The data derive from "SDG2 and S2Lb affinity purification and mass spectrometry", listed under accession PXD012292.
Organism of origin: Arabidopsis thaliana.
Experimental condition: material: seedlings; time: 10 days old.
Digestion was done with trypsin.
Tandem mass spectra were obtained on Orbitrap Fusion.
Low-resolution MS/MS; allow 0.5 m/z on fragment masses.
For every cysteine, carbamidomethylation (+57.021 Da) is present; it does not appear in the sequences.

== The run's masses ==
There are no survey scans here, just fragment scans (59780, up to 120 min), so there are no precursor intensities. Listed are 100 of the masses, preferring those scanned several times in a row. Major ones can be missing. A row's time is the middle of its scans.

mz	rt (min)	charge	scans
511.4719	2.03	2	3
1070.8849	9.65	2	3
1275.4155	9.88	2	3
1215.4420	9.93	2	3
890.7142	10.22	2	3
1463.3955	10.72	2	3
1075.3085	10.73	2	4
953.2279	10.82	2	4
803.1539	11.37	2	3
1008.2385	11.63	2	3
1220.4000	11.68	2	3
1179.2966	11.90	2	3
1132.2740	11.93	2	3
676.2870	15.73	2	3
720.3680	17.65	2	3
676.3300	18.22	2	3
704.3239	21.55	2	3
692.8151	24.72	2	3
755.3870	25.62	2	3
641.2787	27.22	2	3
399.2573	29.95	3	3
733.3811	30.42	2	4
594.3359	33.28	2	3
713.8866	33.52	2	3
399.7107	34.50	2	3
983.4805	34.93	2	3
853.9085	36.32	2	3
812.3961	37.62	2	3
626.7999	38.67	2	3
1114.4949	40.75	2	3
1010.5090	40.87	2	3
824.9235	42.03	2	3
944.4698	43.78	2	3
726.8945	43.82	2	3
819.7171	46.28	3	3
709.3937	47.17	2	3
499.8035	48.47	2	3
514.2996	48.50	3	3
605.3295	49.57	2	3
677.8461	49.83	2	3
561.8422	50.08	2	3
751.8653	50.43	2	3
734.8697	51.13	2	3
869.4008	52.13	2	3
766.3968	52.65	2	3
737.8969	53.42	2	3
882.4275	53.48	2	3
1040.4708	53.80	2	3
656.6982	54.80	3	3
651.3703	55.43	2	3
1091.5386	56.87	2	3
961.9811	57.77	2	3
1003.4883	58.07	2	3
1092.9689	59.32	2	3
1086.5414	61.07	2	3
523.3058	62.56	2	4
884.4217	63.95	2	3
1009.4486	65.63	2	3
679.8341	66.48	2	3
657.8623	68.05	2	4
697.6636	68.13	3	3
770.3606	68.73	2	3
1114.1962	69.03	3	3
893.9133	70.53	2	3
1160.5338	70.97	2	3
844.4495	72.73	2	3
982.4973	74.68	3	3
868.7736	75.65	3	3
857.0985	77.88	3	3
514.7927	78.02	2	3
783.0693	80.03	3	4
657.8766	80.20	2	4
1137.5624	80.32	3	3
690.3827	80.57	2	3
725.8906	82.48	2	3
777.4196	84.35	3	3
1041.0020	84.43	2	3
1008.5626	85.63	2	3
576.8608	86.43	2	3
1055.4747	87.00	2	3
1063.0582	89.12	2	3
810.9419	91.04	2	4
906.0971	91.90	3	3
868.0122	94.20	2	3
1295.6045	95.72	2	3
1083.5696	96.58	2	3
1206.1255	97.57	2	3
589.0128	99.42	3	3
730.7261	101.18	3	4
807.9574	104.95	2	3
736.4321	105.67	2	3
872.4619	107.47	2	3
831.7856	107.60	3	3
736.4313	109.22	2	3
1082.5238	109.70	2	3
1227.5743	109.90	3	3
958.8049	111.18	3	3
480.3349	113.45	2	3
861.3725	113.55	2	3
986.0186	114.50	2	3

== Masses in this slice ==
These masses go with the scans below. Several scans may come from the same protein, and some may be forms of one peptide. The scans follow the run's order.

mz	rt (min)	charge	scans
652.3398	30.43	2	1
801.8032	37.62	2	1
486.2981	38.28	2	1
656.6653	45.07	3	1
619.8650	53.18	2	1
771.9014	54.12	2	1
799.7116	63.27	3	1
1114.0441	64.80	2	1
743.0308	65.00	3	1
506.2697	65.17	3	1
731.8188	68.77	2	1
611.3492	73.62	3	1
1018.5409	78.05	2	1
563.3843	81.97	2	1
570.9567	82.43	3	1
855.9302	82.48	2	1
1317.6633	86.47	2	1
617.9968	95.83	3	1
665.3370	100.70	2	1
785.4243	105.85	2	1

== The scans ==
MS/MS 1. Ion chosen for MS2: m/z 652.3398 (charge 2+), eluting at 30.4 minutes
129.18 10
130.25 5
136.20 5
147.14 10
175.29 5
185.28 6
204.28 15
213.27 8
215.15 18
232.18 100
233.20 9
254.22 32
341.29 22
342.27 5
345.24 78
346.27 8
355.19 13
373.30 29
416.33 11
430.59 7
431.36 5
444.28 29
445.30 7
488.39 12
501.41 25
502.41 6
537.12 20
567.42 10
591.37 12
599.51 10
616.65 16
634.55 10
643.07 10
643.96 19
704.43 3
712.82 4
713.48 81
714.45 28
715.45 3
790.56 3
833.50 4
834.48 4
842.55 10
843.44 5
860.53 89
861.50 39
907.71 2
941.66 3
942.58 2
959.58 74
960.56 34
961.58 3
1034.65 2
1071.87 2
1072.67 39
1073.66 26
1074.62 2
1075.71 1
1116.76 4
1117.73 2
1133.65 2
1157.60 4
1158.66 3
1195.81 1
Ranked matches:
- ACIVFPDKPEK (0.99)
From: Protein LPA3 (LPA3, Q8H0W0)
Interpreted peaks: {"129.18": "y1-H2O", "147.14": "y1", "204.28": "a2", "215.15": "b2-NH3", "232.18": "b2", "345.24": "b3", "355.19": "y3-H2O", "373.30": "y3", "416.33": "a4", "444.28": "b4", "445.30": "b4 isotope", "501.41": "y4", "502.41": "y4 isotope", "537.12": "y9++", "591.37": "b5", "713.48": "y6", "714.45": "y6 isotope", "842.55": "y7-H2O", "860.53": "y7", "861.50": "y7 isotope", "941.66": "y8-H2O", "959.58": "y8", "960.56": "y8 isotope", "1072.67": "y9", "1073.66": "y9 isotope", "1157.60": "b10", "1158.66": "b10 isotope"}

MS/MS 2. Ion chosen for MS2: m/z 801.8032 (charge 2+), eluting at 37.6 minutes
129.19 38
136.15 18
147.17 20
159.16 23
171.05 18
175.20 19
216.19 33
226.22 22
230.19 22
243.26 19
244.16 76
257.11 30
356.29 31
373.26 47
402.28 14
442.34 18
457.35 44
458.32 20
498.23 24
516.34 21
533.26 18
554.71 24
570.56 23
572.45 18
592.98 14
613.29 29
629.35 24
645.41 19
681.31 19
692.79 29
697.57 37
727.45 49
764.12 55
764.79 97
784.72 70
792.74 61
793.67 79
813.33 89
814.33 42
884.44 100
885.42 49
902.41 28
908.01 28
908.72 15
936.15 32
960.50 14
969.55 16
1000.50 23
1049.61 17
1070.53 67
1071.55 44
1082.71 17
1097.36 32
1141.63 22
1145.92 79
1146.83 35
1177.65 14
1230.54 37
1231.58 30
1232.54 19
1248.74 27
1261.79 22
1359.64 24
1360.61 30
Ranked matches:
- NEECWAAEDYCR (0.99)
From: NAD-dependent epimerase/dehydratase domain-containing protein (At5g58490, A0A178UP34)
Interpreted peaks: {"136.15": "immonium Y", "159.16": "immonium W", "175.20": "y1", "216.19": "a2", "226.22": "b2-H2O", "244.16": "b2", "373.26": "b3", "498.23": "y3", "516.34": "b4-NH3", "533.26": "b4", "613.29": "y4", "792.74": "precursor-H2O++", "793.67": "precursor-NH3++", "813.33": "y6", "814.33": "y6 isotope", "884.44": "y7", "885.42": "y7 isotope", "1070.53": "y8", "1071.55": "y8 isotope", "1230.54": "y9", "1231.58": "y9 isotope", "1359.64": "y10"}

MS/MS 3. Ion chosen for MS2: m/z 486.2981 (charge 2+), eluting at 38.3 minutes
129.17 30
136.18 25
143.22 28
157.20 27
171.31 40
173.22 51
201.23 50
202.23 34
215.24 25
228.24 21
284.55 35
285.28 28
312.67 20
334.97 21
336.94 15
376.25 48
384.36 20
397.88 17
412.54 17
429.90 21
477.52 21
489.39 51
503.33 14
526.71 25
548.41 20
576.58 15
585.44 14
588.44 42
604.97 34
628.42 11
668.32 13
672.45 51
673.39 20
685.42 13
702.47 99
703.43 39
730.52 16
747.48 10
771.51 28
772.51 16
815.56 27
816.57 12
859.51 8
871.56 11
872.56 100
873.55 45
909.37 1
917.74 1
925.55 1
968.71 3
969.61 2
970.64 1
Ranked matches:
- VGINVLTQK (0.99)
From: Protein SIEVE ELEMENT OCCLUSION A (SEOA, Q93XX2)
Interpreted peaks: {"129.17": "a2", "157.20": "b2", "376.25": "y3", "384.36": "b4", "477.52": "precursor-H2O++", "489.39": "y4", "588.44": "y5", "685.42": "y6-NH3", "702.47": "y6", "703.43": "y6 isotope", "815.56": "y7", "816.57": "y7 isotope", "872.56": "y8", "873.55": "y8 isotope"}

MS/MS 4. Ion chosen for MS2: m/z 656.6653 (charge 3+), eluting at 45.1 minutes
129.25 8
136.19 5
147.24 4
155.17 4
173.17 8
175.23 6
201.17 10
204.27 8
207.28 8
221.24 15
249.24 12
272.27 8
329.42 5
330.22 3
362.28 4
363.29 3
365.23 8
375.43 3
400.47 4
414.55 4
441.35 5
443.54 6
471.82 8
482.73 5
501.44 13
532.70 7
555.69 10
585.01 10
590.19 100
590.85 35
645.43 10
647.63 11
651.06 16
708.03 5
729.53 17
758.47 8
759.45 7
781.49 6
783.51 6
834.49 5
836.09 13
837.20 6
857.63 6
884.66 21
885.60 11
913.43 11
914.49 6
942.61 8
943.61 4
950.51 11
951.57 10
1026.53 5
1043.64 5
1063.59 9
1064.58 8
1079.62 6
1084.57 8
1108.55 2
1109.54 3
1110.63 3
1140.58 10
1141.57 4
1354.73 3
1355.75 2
Ranked matches:
- DTSHIDEDLGGVDITKPR (0.90)
From: Root phototropism protein 2 (RPT2, Q682S0)
Interpreted peaks: {"175.23": "y1", "221.24": "b4++", "272.27": "y2", "365.23": "y6++", "400.47": "y3", "441.35": "b4", "443.54": "y8++", "471.82": "y9++", "501.44": "y4", "555.69": "y15+++", "585.01": "y16+++", "708.03": "y13++", "729.53": "y6", "885.60": "y8", "913.43": "b8", "914.49": "b8 isotope", "942.61": "y9", "943.61": "y9 isotope", "1026.53": "b9", "1140.58": "b11", "1141.57": "b11 isotope", "1354.73": "b13", "1355.75": "b13 isotope"}

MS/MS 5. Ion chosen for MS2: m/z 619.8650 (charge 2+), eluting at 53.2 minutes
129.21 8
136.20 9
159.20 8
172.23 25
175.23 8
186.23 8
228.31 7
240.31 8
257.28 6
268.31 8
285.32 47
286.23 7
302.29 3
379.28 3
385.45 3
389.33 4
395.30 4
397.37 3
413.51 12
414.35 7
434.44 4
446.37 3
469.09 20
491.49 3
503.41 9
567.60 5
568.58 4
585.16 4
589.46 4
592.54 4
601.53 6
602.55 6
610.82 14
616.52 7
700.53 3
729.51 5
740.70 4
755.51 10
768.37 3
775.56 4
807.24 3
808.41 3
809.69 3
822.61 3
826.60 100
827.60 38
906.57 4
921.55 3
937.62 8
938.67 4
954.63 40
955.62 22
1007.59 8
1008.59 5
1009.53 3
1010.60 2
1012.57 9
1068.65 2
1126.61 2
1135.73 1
Ranked matches:
- NGIQPIINTIR (0.99)
From: Protein SIEVE ELEMENT OCCLUSION A (SEOA, Q93XX2)
Interpreted peaks: {"172.23": "b2", "175.23": "y1", "257.28": "a3", "268.31": "b3-NH3", "285.32": "b3", "385.45": "a4", "389.33": "y3", "395.30": "b4-H2O", "413.51": "b4", "469.09": "y8-H2O++", "503.41": "y4", "610.82": "precursor-H2O++", "616.52": "y5", "729.51": "y6", "809.69": "y7-NH3", "822.61": "a8", "826.60": "y7", "827.60": "y7 isotope", "937.62": "y8-NH3", "938.67": "y8-NH3 isotope", "954.63": "y8", "955.62": "y8 isotope"}

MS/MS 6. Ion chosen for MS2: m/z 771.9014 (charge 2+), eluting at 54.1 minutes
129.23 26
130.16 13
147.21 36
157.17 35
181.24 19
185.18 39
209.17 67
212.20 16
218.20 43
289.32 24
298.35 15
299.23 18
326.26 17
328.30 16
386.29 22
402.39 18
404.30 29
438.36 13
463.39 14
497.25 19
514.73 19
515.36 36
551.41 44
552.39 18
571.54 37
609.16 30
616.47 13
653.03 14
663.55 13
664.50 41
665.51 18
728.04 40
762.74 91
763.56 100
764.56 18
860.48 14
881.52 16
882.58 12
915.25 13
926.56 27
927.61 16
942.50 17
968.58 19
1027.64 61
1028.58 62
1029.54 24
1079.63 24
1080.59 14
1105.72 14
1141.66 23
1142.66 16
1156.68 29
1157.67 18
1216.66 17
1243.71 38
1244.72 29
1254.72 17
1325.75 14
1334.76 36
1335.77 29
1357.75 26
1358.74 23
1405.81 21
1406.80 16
Ranked matches:
- HANDTNDIFLLAAK (0.99)
From: Histone-lysine N-methyltransferase ATXR2 (ATXR2, Q5PP37)
Interpreted peaks: {"129.23": "y1-H2O", "147.21": "y1", "181.24": "a2", "209.17": "b2", "218.20": "y2", "289.32": "y3", "402.39": "y4", "438.36": "b4", "514.73": "b9++", "515.36": "y5", "571.54": "b10++", "663.55": "b12++", "762.74": "precursor-H2O++", "881.52": "b8", "1028.58": "b9", "1029.54": "b9 isotope", "1105.72": "y10", "1141.66": "b10", "1142.66": "b10 isotope", "1254.72": "b11", "1325.75": "b12", "1334.76": "y12", "1335.77": "y12 isotope", "1405.81": "y13", "1406.80": "y13 isotope"}

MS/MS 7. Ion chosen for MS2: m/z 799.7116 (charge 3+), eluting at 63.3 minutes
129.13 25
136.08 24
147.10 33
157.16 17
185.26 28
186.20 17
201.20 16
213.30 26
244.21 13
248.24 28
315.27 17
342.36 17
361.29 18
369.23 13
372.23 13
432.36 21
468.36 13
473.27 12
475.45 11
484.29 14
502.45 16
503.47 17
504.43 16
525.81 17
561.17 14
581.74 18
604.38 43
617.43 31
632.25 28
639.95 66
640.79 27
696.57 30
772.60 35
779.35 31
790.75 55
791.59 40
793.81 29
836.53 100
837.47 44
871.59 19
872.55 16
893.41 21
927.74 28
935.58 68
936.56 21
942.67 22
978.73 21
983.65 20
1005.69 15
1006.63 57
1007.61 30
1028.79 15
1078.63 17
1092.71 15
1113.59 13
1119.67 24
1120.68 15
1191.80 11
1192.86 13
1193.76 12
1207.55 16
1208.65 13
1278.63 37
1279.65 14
Ranked matches:
- GFCHLYDGQEALAVGM[Oxidation]EAAITK (0.99)
From: Pyruvate dehydrogenase E1 component subunit alpha-2, mitochondrial (IAR4, Q8H1Y0)
Interpreted peaks: {"129.13": "y1-H2O", "136.08": "immonium Y", "147.10": "y1", "248.24": "y2", "361.29": "y3", "432.36": "y4", "468.36": "y9++", "484.29": "b4-H2O", "503.47": "y5", "604.38": "b10++", "639.95": "b11++", "696.57": "b12++", "772.60": "b14-H2O++", "779.35": "y7", "793.81": "precursor-H2O+++", "836.53": "y8", "837.47": "y8 isotope", "893.41": "b7", "935.58": "y9", "936.56": "y9 isotope", "983.65": "b18++", "1006.63": "y10", "1007.61": "y10 isotope", "1078.63": "b9", "1119.67": "y11", "1120.68": "y11 isotope", "1207.55": "b10", "1208.65": "b10 isotope", "1278.63": "b11", "1279.65": "b11 isotope"}

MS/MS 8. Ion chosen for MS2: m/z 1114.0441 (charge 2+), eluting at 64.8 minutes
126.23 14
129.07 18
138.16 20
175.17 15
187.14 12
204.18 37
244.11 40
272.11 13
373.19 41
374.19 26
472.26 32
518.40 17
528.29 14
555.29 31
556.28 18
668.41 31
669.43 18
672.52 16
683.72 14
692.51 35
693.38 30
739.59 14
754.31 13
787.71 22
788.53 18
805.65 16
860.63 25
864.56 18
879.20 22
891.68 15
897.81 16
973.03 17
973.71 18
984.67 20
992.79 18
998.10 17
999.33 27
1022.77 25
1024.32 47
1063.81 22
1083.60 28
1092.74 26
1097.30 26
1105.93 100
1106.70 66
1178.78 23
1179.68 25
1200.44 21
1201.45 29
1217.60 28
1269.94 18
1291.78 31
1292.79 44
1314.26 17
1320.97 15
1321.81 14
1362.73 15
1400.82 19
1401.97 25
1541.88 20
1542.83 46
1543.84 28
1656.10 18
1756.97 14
Ranked matches:
- NEEVTISYIDEELPYKER (0.99)
From: Histone-lysine N-methyltransferase ATXR2 (ATXR2, Q5PP37)
Interpreted peaks: {"175.17": "y1", "244.11": "b2", "373.19": "b3", "472.26": "b4", "555.29": "b5-H2O", "668.41": "b6-H2O", "692.51": "y5", "805.65": "y6", "992.79": "y16++", "1105.93": "precursor-NH3++", "1291.78": "y10", "1541.88": "y12"}

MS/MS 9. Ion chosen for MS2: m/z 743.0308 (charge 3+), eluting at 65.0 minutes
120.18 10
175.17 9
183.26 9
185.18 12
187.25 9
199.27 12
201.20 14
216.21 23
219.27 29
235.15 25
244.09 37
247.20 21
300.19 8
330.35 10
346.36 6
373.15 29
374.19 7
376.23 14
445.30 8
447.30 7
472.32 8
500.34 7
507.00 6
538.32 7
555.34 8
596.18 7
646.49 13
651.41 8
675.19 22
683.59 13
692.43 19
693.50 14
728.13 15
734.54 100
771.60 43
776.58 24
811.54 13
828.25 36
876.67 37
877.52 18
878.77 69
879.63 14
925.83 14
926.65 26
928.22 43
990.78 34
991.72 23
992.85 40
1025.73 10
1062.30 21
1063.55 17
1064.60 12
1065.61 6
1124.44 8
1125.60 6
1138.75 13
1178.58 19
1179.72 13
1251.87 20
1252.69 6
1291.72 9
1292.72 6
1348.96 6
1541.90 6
The same neutral mass as scan 8, at another charge and at about the same time. The peaks in common include that scan's b2, b3, b4, y1, y5, y10, y12 and y16++.
Ranked matches:
- NEEVTISYIDEELPYKER (0.99)
From: Histone-lysine N-methyltransferase ATXR2 (ATXR2, Q5PP37)
Interpreted peaks: {"175.17": "y1", "187.25": "b3++", "244.09": "b2", "373.15": "b3", "374.19": "b3 isotope", "472.32": "b4", "555.34": "b5-H2O", "646.49": "y10++", "692.43": "y5", "728.13": "y11++", "771.60": "y12++", "828.25": "y13++", "878.77": "y14++", "928.22": "y15++", "992.85": "y16++", "1063.55": "y8", "1064.60": "y8 isotope", "1178.58": "y9", "1179.72": "y9 isotope", "1291.72": "y10", "1292.72": "y10 isotope", "1541.90": "y12"}

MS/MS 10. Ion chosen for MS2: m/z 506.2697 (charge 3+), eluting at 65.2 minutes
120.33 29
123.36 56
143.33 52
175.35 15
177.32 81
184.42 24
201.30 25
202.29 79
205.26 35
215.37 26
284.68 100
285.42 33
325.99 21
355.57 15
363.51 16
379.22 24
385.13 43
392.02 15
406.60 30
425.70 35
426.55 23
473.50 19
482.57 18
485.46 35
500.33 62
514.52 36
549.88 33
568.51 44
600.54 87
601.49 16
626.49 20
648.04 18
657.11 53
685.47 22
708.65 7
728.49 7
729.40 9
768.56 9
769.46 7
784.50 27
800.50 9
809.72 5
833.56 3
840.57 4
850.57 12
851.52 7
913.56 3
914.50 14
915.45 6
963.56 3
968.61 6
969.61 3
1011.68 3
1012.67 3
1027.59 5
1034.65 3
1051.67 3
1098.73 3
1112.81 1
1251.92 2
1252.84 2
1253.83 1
Ranked matches:
- GFLTALNDHLLM[Oxidation]R (0.99)
From: Protein SIEVE ELEMENT OCCLUSION A (SEOA, Q93XX2)
Interpreted peaks: {"120.33": "immonium F", "175.35": "y1", "177.32": "a2", "205.26": "b2", "485.46": "b9++", "500.33": "precursor-H2O+++", "514.52": "y8++", "549.88": "y9++", "600.54": "y10++", "648.04": "y11-H2O++", "657.11": "y11++", "685.47": "y5", "800.50": "y6", "914.50": "y7", "915.45": "y7 isotope", "1027.59": "y8", "1098.73": "y9"}

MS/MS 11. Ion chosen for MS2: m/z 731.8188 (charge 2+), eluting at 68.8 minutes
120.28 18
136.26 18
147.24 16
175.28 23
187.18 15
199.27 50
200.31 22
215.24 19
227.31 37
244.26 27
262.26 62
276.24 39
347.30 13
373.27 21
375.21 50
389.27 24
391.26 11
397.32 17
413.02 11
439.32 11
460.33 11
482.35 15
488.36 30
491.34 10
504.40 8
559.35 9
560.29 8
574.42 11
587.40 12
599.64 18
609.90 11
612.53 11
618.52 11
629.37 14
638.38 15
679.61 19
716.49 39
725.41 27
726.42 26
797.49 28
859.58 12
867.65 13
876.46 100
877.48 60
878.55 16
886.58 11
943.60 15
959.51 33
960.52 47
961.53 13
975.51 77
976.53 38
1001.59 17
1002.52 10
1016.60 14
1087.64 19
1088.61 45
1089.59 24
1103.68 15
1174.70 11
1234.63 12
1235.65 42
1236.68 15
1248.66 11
Ranked matches:
- VDCLVCSFCFR (0.99)
From: Histone-lysine N-methyltransferase ATXR2 (ATXR2, Q5PP37)
Interpreted peaks: {"120.28": "immonium F", "175.28": "y1", "187.18": "a2", "215.24": "b2", "347.30": "a3", "375.21": "b3", "460.33": "a4", "482.35": "y3", "488.36": "b4 or y7++", "559.35": "a5", "587.40": "b5", "629.37": "y4", "716.49": "y5", "876.46": "y6", "877.48": "y6 isotope", "975.51": "y7", "976.53": "y7 isotope", "1088.61": "y8", "1089.59": "y8 isotope", "1248.66": "y9"}

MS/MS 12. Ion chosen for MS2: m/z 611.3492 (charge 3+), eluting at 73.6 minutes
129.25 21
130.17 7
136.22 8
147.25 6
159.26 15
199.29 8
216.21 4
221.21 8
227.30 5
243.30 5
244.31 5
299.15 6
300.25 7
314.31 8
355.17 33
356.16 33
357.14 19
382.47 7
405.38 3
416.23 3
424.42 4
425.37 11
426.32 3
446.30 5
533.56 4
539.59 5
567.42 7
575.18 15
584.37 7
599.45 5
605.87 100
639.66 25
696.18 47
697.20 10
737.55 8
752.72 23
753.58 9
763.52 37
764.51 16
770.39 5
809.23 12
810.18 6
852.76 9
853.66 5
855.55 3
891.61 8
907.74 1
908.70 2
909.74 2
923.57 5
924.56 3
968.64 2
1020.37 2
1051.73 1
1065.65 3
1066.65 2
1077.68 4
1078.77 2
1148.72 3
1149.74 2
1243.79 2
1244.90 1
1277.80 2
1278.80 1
Ranked matches:
- QSLLLEAWKPVSIGYK (0.99)
From: Histone-lysine N-methyltransferase ATXR2 (ATXR2, Q5PP37)
Interpreted peaks: {"129.25": "y1-H2O", "136.22": "immonium Y", "147.25": "y1", "159.26": "immonium W", "216.21": "b2", "382.47": "y7++", "424.42": "b4-H2O", "425.37": "b4-NH3", "426.32": "b4-NH3 isotope", "446.30": "y8++", "539.59": "y9++", "567.42": "y5", "575.18": "y10++ or b10-H2O++", "639.66": "y11++", "696.18": "y12++", "737.55": "b7-H2O", "752.72": "y13++", "763.52": "y7", "764.51": "y7 isotope", "809.23": "y14++", "852.76": "y15++", "891.61": "y8", "923.57": "b8-H2O", "1077.68": "y9", "1078.77": "y9 isotope", "1277.80": "y11", "1278.80": "y11 isotope"}

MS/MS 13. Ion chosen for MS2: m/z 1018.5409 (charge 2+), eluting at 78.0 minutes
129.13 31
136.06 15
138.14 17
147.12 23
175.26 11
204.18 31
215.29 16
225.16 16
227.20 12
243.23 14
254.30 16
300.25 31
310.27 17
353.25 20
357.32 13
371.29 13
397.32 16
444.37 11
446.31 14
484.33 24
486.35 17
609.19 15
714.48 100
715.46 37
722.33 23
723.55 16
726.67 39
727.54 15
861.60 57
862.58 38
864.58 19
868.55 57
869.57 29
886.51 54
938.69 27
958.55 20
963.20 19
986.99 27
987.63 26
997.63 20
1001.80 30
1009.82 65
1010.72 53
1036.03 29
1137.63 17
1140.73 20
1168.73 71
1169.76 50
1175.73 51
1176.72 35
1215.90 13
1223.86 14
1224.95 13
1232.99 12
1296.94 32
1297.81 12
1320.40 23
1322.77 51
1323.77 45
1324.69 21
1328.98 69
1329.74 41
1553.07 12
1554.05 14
Ranked matches:
- SRLEIDFPPLPSSISSYK (0.99)
From: Protein LPA3 (LPA3, Q8H0W0)
Interpreted peaks: {"129.13": "y1-H2O", "136.06": "immonium Y", "147.12": "y1", "227.20": "b2-NH3", "310.27": "y2", "357.32": "b3", "397.32": "y3", "484.33": "y4", "486.35": "b4", "714.48": "b6", "715.46": "b6 isotope", "861.60": "b7", "862.58": "b7 isotope", "868.55": "y8", "869.57": "y8 isotope", "958.55": "b8", "1009.82": "precursor-H2O++", "1140.73": "a10", "1168.73": "b10", "1169.76": "b10 isotope", "1175.73": "y11", "1176.72": "y11 isotope", "1322.77": "y12", "1323.77": "y12 isotope", "1553.07": "b14", "1554.05": "b14 isotope"}

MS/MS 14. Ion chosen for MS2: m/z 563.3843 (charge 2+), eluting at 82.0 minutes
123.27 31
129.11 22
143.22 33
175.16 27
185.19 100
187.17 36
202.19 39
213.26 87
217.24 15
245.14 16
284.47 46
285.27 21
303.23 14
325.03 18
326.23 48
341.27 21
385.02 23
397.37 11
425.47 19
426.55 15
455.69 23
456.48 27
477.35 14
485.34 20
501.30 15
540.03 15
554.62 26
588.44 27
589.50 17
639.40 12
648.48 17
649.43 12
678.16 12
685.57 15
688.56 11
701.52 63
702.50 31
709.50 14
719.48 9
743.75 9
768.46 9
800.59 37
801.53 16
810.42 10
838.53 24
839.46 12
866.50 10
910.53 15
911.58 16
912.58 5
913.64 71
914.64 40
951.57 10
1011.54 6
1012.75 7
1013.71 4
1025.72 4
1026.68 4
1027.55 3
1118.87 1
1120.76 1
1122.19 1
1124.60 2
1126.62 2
Ranked matches:
- LVLVLSALAVK (0.99)
From: Protein SIEVE ELEMENT OCCLUSION A (SEOA, Q93XX2)
Interpreted peaks: {"129.11": "y1-H2O", "185.19": "a2", "213.26": "b2", "326.23": "b3", "397.37": "a4", "425.47": "b4", "501.30": "y5", "554.62": "precursor-H2O++", "588.44": "y6", "701.52": "y7", "702.50": "y7 isotope", "800.59": "y8", "801.53": "y8 isotope", "913.64": "y9", "914.64": "y9 isotope", "1012.75": "y10", "1013.71": "y10 isotope"}

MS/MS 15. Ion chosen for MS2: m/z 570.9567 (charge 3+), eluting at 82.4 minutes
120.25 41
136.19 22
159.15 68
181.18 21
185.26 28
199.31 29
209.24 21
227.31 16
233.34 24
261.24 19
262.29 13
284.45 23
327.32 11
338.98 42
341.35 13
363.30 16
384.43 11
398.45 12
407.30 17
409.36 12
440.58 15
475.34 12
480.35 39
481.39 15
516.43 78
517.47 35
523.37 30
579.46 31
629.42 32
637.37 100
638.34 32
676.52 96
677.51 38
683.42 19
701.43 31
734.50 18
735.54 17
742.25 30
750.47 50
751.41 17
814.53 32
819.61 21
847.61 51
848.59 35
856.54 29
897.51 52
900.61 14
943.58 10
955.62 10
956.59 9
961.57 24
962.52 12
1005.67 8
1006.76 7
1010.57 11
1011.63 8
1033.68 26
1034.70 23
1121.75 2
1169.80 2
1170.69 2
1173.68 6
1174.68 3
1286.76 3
Ranked matches:
- EPPTLYIFINCSTR (0.99)
From: Protein LPA3 (LPA3, Q8H0W0)
Interpreted peaks: {"120.25": "immonium F", "136.19": "immonium Y", "209.24": "b2-H2O", "227.31": "b2", "363.30": "y3", "407.30": "b4-H2O", "523.37": "y4", "637.37": "y5", "638.34": "y5 isotope", "683.42": "b6-H2O", "701.43": "b6", "750.47": "y6", "751.41": "y6 isotope", "814.53": "b7", "897.51": "y7", "943.58": "b8-H2O", "961.57": "b8", "962.52": "b8 isotope", "1010.57": "y8", "1011.63": "y8 isotope", "1170.69": "b10-H2O", "1173.68": "y9", "1174.68": "y9 isotope", "1286.76": "y10"}

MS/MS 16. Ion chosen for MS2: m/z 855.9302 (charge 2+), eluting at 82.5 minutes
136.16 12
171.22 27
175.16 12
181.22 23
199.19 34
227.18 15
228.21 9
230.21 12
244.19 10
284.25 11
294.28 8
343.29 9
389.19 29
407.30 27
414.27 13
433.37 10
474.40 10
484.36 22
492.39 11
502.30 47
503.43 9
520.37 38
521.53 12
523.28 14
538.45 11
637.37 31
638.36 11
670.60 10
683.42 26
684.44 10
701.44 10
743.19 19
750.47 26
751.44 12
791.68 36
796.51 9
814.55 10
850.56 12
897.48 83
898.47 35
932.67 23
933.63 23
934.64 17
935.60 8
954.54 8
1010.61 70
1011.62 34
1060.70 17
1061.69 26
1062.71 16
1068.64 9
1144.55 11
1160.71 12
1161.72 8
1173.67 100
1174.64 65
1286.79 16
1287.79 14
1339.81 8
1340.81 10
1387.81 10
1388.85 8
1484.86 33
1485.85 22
The same neutral mass as scan 15, in a different charge state and at about the same time. The peaks in common include that scan's b7, y4, y5, y6, y7, y8, y9 and y10.
Ranked matches:
- EPPTLYIFINCSTR (0.99)
From: Protein LPA3 (LPA3, Q8H0W0)
Interpreted peaks: {"136.16": "immonium Y", "175.16": "y1", "199.19": "a2", "227.18": "b2", "407.30": "b4-H2O", "520.37": "b5-H2O", "521.53": "b5-H2O isotope", "523.28": "y4", "538.45": "b5", "637.37": "y5", "638.36": "y5 isotope", "683.42": "b6-H2O", "684.44": "b6-H2O isotope", "701.44": "b6", "743.19": "y12++", "750.47": "y6", "751.44": "y6 isotope", "791.68": "y13++", "796.51": "b7-H2O", "814.55": "b7", "897.48": "y7", "898.47": "y7 isotope", "1010.61": "y8", "1011.62": "y8 isotope", "1160.71": "a10", "1173.67": "y9", "1174.64": "y9 isotope", "1286.79": "y10", "1287.79": "y10 isotope", "1387.81": "y11", "1388.85": "y11 isotope", "1484.86": "y12", "1485.85": "y12 isotope"}

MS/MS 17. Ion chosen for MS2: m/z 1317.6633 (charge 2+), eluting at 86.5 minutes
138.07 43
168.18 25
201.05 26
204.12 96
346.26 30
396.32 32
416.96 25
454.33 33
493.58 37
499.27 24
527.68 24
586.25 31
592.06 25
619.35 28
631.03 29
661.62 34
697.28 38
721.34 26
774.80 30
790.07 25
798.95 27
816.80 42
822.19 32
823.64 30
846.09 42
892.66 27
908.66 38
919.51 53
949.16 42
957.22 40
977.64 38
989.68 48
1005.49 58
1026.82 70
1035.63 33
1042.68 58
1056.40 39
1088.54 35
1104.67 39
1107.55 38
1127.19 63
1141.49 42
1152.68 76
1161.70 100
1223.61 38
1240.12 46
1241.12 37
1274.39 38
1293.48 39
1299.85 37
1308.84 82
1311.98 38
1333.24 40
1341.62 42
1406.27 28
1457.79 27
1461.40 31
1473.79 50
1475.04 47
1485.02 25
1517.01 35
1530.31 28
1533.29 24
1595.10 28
Ranked matches:
- DASFYGGHGIVGAQIPLGCGLAFAQK (0.90)
From: Pyruvate dehydrogenase E1 component subunit alpha-2, mitochondrial (IAR4, Q8H1Y0)
Interpreted peaks: {"346.26": "y3", "493.58": "y4", "892.66": "b9", "1005.49": "b10", "1104.67": "b11", "1107.55": "y22++", "1161.70": "y11 or b12", "1308.84": "precursor-H2O++", "1473.79": "y14 or b15"}

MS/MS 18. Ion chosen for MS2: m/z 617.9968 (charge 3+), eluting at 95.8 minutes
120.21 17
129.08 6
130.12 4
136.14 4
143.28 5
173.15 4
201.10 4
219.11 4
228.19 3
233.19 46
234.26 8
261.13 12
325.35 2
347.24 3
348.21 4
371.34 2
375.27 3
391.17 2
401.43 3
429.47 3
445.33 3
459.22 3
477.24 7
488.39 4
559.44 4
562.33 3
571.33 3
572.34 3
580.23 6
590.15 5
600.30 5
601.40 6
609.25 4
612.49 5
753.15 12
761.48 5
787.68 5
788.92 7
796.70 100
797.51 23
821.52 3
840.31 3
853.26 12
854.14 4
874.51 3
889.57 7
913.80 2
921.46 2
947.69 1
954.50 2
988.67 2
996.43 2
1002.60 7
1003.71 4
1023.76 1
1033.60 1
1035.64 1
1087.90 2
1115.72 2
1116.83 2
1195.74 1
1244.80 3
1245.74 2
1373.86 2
Ranked matches:
- FISMEEIIKEGVESLK (0.99)
From: NAD-dependent epimerase/dehydratase domain-containing protein (At5g58490, A0A178UP34)
Interpreted peaks: {"120.21": "immonium F", "129.08": "y1-H2O", "233.19": "a2", "261.13": "b2", "347.24": "y3", "348.21": "b3", "445.33": "y8++", "753.15": "y13++", "761.48": "y7", "796.70": "y14++", "853.26": "y15++", "889.57": "y8", "1002.60": "y9", "1003.71": "y9 isotope", "1115.72": "y10", "1244.80": "y11", "1245.74": "y11 isotope", "1373.86": "y12"}

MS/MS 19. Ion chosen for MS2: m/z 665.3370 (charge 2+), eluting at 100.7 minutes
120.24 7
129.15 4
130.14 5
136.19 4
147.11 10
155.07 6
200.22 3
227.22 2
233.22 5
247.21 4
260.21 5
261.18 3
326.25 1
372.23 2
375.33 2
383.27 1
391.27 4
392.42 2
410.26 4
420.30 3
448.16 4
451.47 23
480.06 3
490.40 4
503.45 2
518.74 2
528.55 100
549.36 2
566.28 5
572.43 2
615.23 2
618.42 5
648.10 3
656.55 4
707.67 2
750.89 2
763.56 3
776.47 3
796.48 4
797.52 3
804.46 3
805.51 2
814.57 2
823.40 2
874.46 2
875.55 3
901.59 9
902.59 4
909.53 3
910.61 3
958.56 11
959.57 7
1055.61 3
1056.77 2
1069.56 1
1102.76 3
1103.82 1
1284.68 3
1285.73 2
Ranked matches:
- [Gln->pyro-Glu]-QYPGPWQVMLK (0.99)
From: Protein LPA3 (LPA3, Q8H0W0)
Interpreted peaks: {"129.15": "y1-H2O", "130.14": "y1-NH3", "136.19": "immonium Y", "147.11": "y1", "247.21": "a2", "260.21": "y2", "372.23": "b3", "391.27": "y3", "451.47": "y7++", "490.40": "y4", "528.55": "y9++", "618.42": "y5", "656.55": "precursor-H2O++", "804.46": "y6", "805.51": "y6 isotope", "823.40": "b7-NH3", "901.59": "y7", "902.59": "y7 isotope", "958.56": "y8", "959.57": "y8 isotope", "1055.61": "y9", "1056.77": "y9 isotope"}

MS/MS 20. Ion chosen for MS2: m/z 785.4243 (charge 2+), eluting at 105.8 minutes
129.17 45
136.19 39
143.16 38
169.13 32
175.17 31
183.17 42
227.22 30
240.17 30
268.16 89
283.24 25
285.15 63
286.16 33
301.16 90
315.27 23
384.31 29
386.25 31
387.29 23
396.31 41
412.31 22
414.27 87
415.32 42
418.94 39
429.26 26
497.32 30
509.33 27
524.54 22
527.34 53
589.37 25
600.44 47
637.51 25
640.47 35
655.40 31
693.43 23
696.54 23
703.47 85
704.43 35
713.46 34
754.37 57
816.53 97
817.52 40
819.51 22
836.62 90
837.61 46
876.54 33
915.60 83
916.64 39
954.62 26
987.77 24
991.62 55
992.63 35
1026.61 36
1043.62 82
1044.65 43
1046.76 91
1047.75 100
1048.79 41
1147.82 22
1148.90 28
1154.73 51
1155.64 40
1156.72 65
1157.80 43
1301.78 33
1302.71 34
Ranked matches:
- [Acetyl]-EELLQVLGLQEEK (0.80)
From: Protein LPA3 (LPA3, Q8H0W0), if the peptide is right
Interpreted peaks: {"129.17": "y1-H2O", "283.24": "b2-H2O", "301.16": "b2", "386.25": "a3", "414.27": "b3", "509.33": "b4-H2O", "527.34": "b4", "637.51": "b5-H2O", "655.40": "b5", "703.47": "y6", "704.43": "y6 isotope", "754.37": "b6", "816.53": "y7", "817.52": "y7 isotope", "915.60": "y8", "916.64": "y8 isotope", "1043.62": "y9", "1044.65": "y9 isotope", "1147.82": "b10-H2O", "1156.72": "y10", "1157.80": "y10 isotope"}

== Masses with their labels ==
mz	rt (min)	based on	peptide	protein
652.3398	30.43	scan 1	ACIVFPDKPEK	LPA3
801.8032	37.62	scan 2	NEECWAAEDYCR	NAD-dependent epimerase/dehydratase domain-containing protein (A0A178UP34)
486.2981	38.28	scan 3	VGINVLTQK	SEOA
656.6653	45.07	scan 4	DTSHIDEDLGGVDITKPR	RPT2
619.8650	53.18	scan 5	NGIQPIINTIR	SEOA
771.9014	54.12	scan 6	HANDTNDIFLLAAK	ATXR2
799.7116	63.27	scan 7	GFCHLYDGQEALAVGM[Oxidation]EAAITK	IAR4
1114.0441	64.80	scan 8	NEEVTISYIDEELPYKER	ATXR2
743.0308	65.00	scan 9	NEEVTISYIDEELPYKER	ATXR2
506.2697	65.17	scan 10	GFLTALNDHLLM[Oxidation]R	SEOA
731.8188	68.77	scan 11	VDCLVCSFCFR	ATXR2
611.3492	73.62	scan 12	QSLLLEAWKPVSIGYK	ATXR2
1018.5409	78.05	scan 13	SRLEIDFPPLPSSISSYK	LPA3
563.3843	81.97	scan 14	LVLVLSALAVK	SEOA
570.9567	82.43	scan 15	EPPTLYIFINCSTR	LPA3
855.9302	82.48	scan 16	EPPTLYIFINCSTR	LPA3
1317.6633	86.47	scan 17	DASFYGGHGIVGAQIPLGCGLAFAQK	IAR4
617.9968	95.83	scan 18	FISMEEIIKEGVESLK	NAD-dependent epimerase/dehydratase domain-containing protein (A0A178UP34)
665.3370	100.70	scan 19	[Gln->pyro-Glu]-QYPGPWQVMLK	LPA3
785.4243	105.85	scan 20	[Acetyl]-EELLQVLGLQEEK (uncertain)	LPA3, if the peptide is right

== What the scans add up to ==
- Scans 1, 13, 15, 16 and 19: 4 peptides of Protein LPA3 (LPA3, Q8H0W0). These scans cover residues 75-92, 121-131, 188-201 and 282-292 of its 358 residues. Scan 20 may belong here too.
- Scans 2 and 18: 2 peptides of NAD-dependent epimerase/dehydratase domain-containing protein (At5g58490, A0A178UP34). These scans cover residues 146-157 and 303-318 of its 324 residues.
- Scans 3, 5, 10 and 14: 4 peptides of Protein SIEVE ELEMENT OCCLUSION A (SEOA, Q93XX2). These scans cover residues 254-264, 452-460, 654-664 and 768-780 of its 822 residues.
- Scans 6, 8, 9, 11 and 12: 4 peptides of Histone-lysine N-methyltransferase ATXR2 (ATXR2, Q5PP37). These scans cover residues 83-93, 222-235, 263-278 and 433-450 of its 473 residues.
- Scans 7 and 17: 2 peptides of Pyruvate dehydrogenase E1 component subunit alpha-2, mitochondrial (IAR4, Q8H1Y0). These scans cover residues 91-112 and 161-186 of its 393 residues.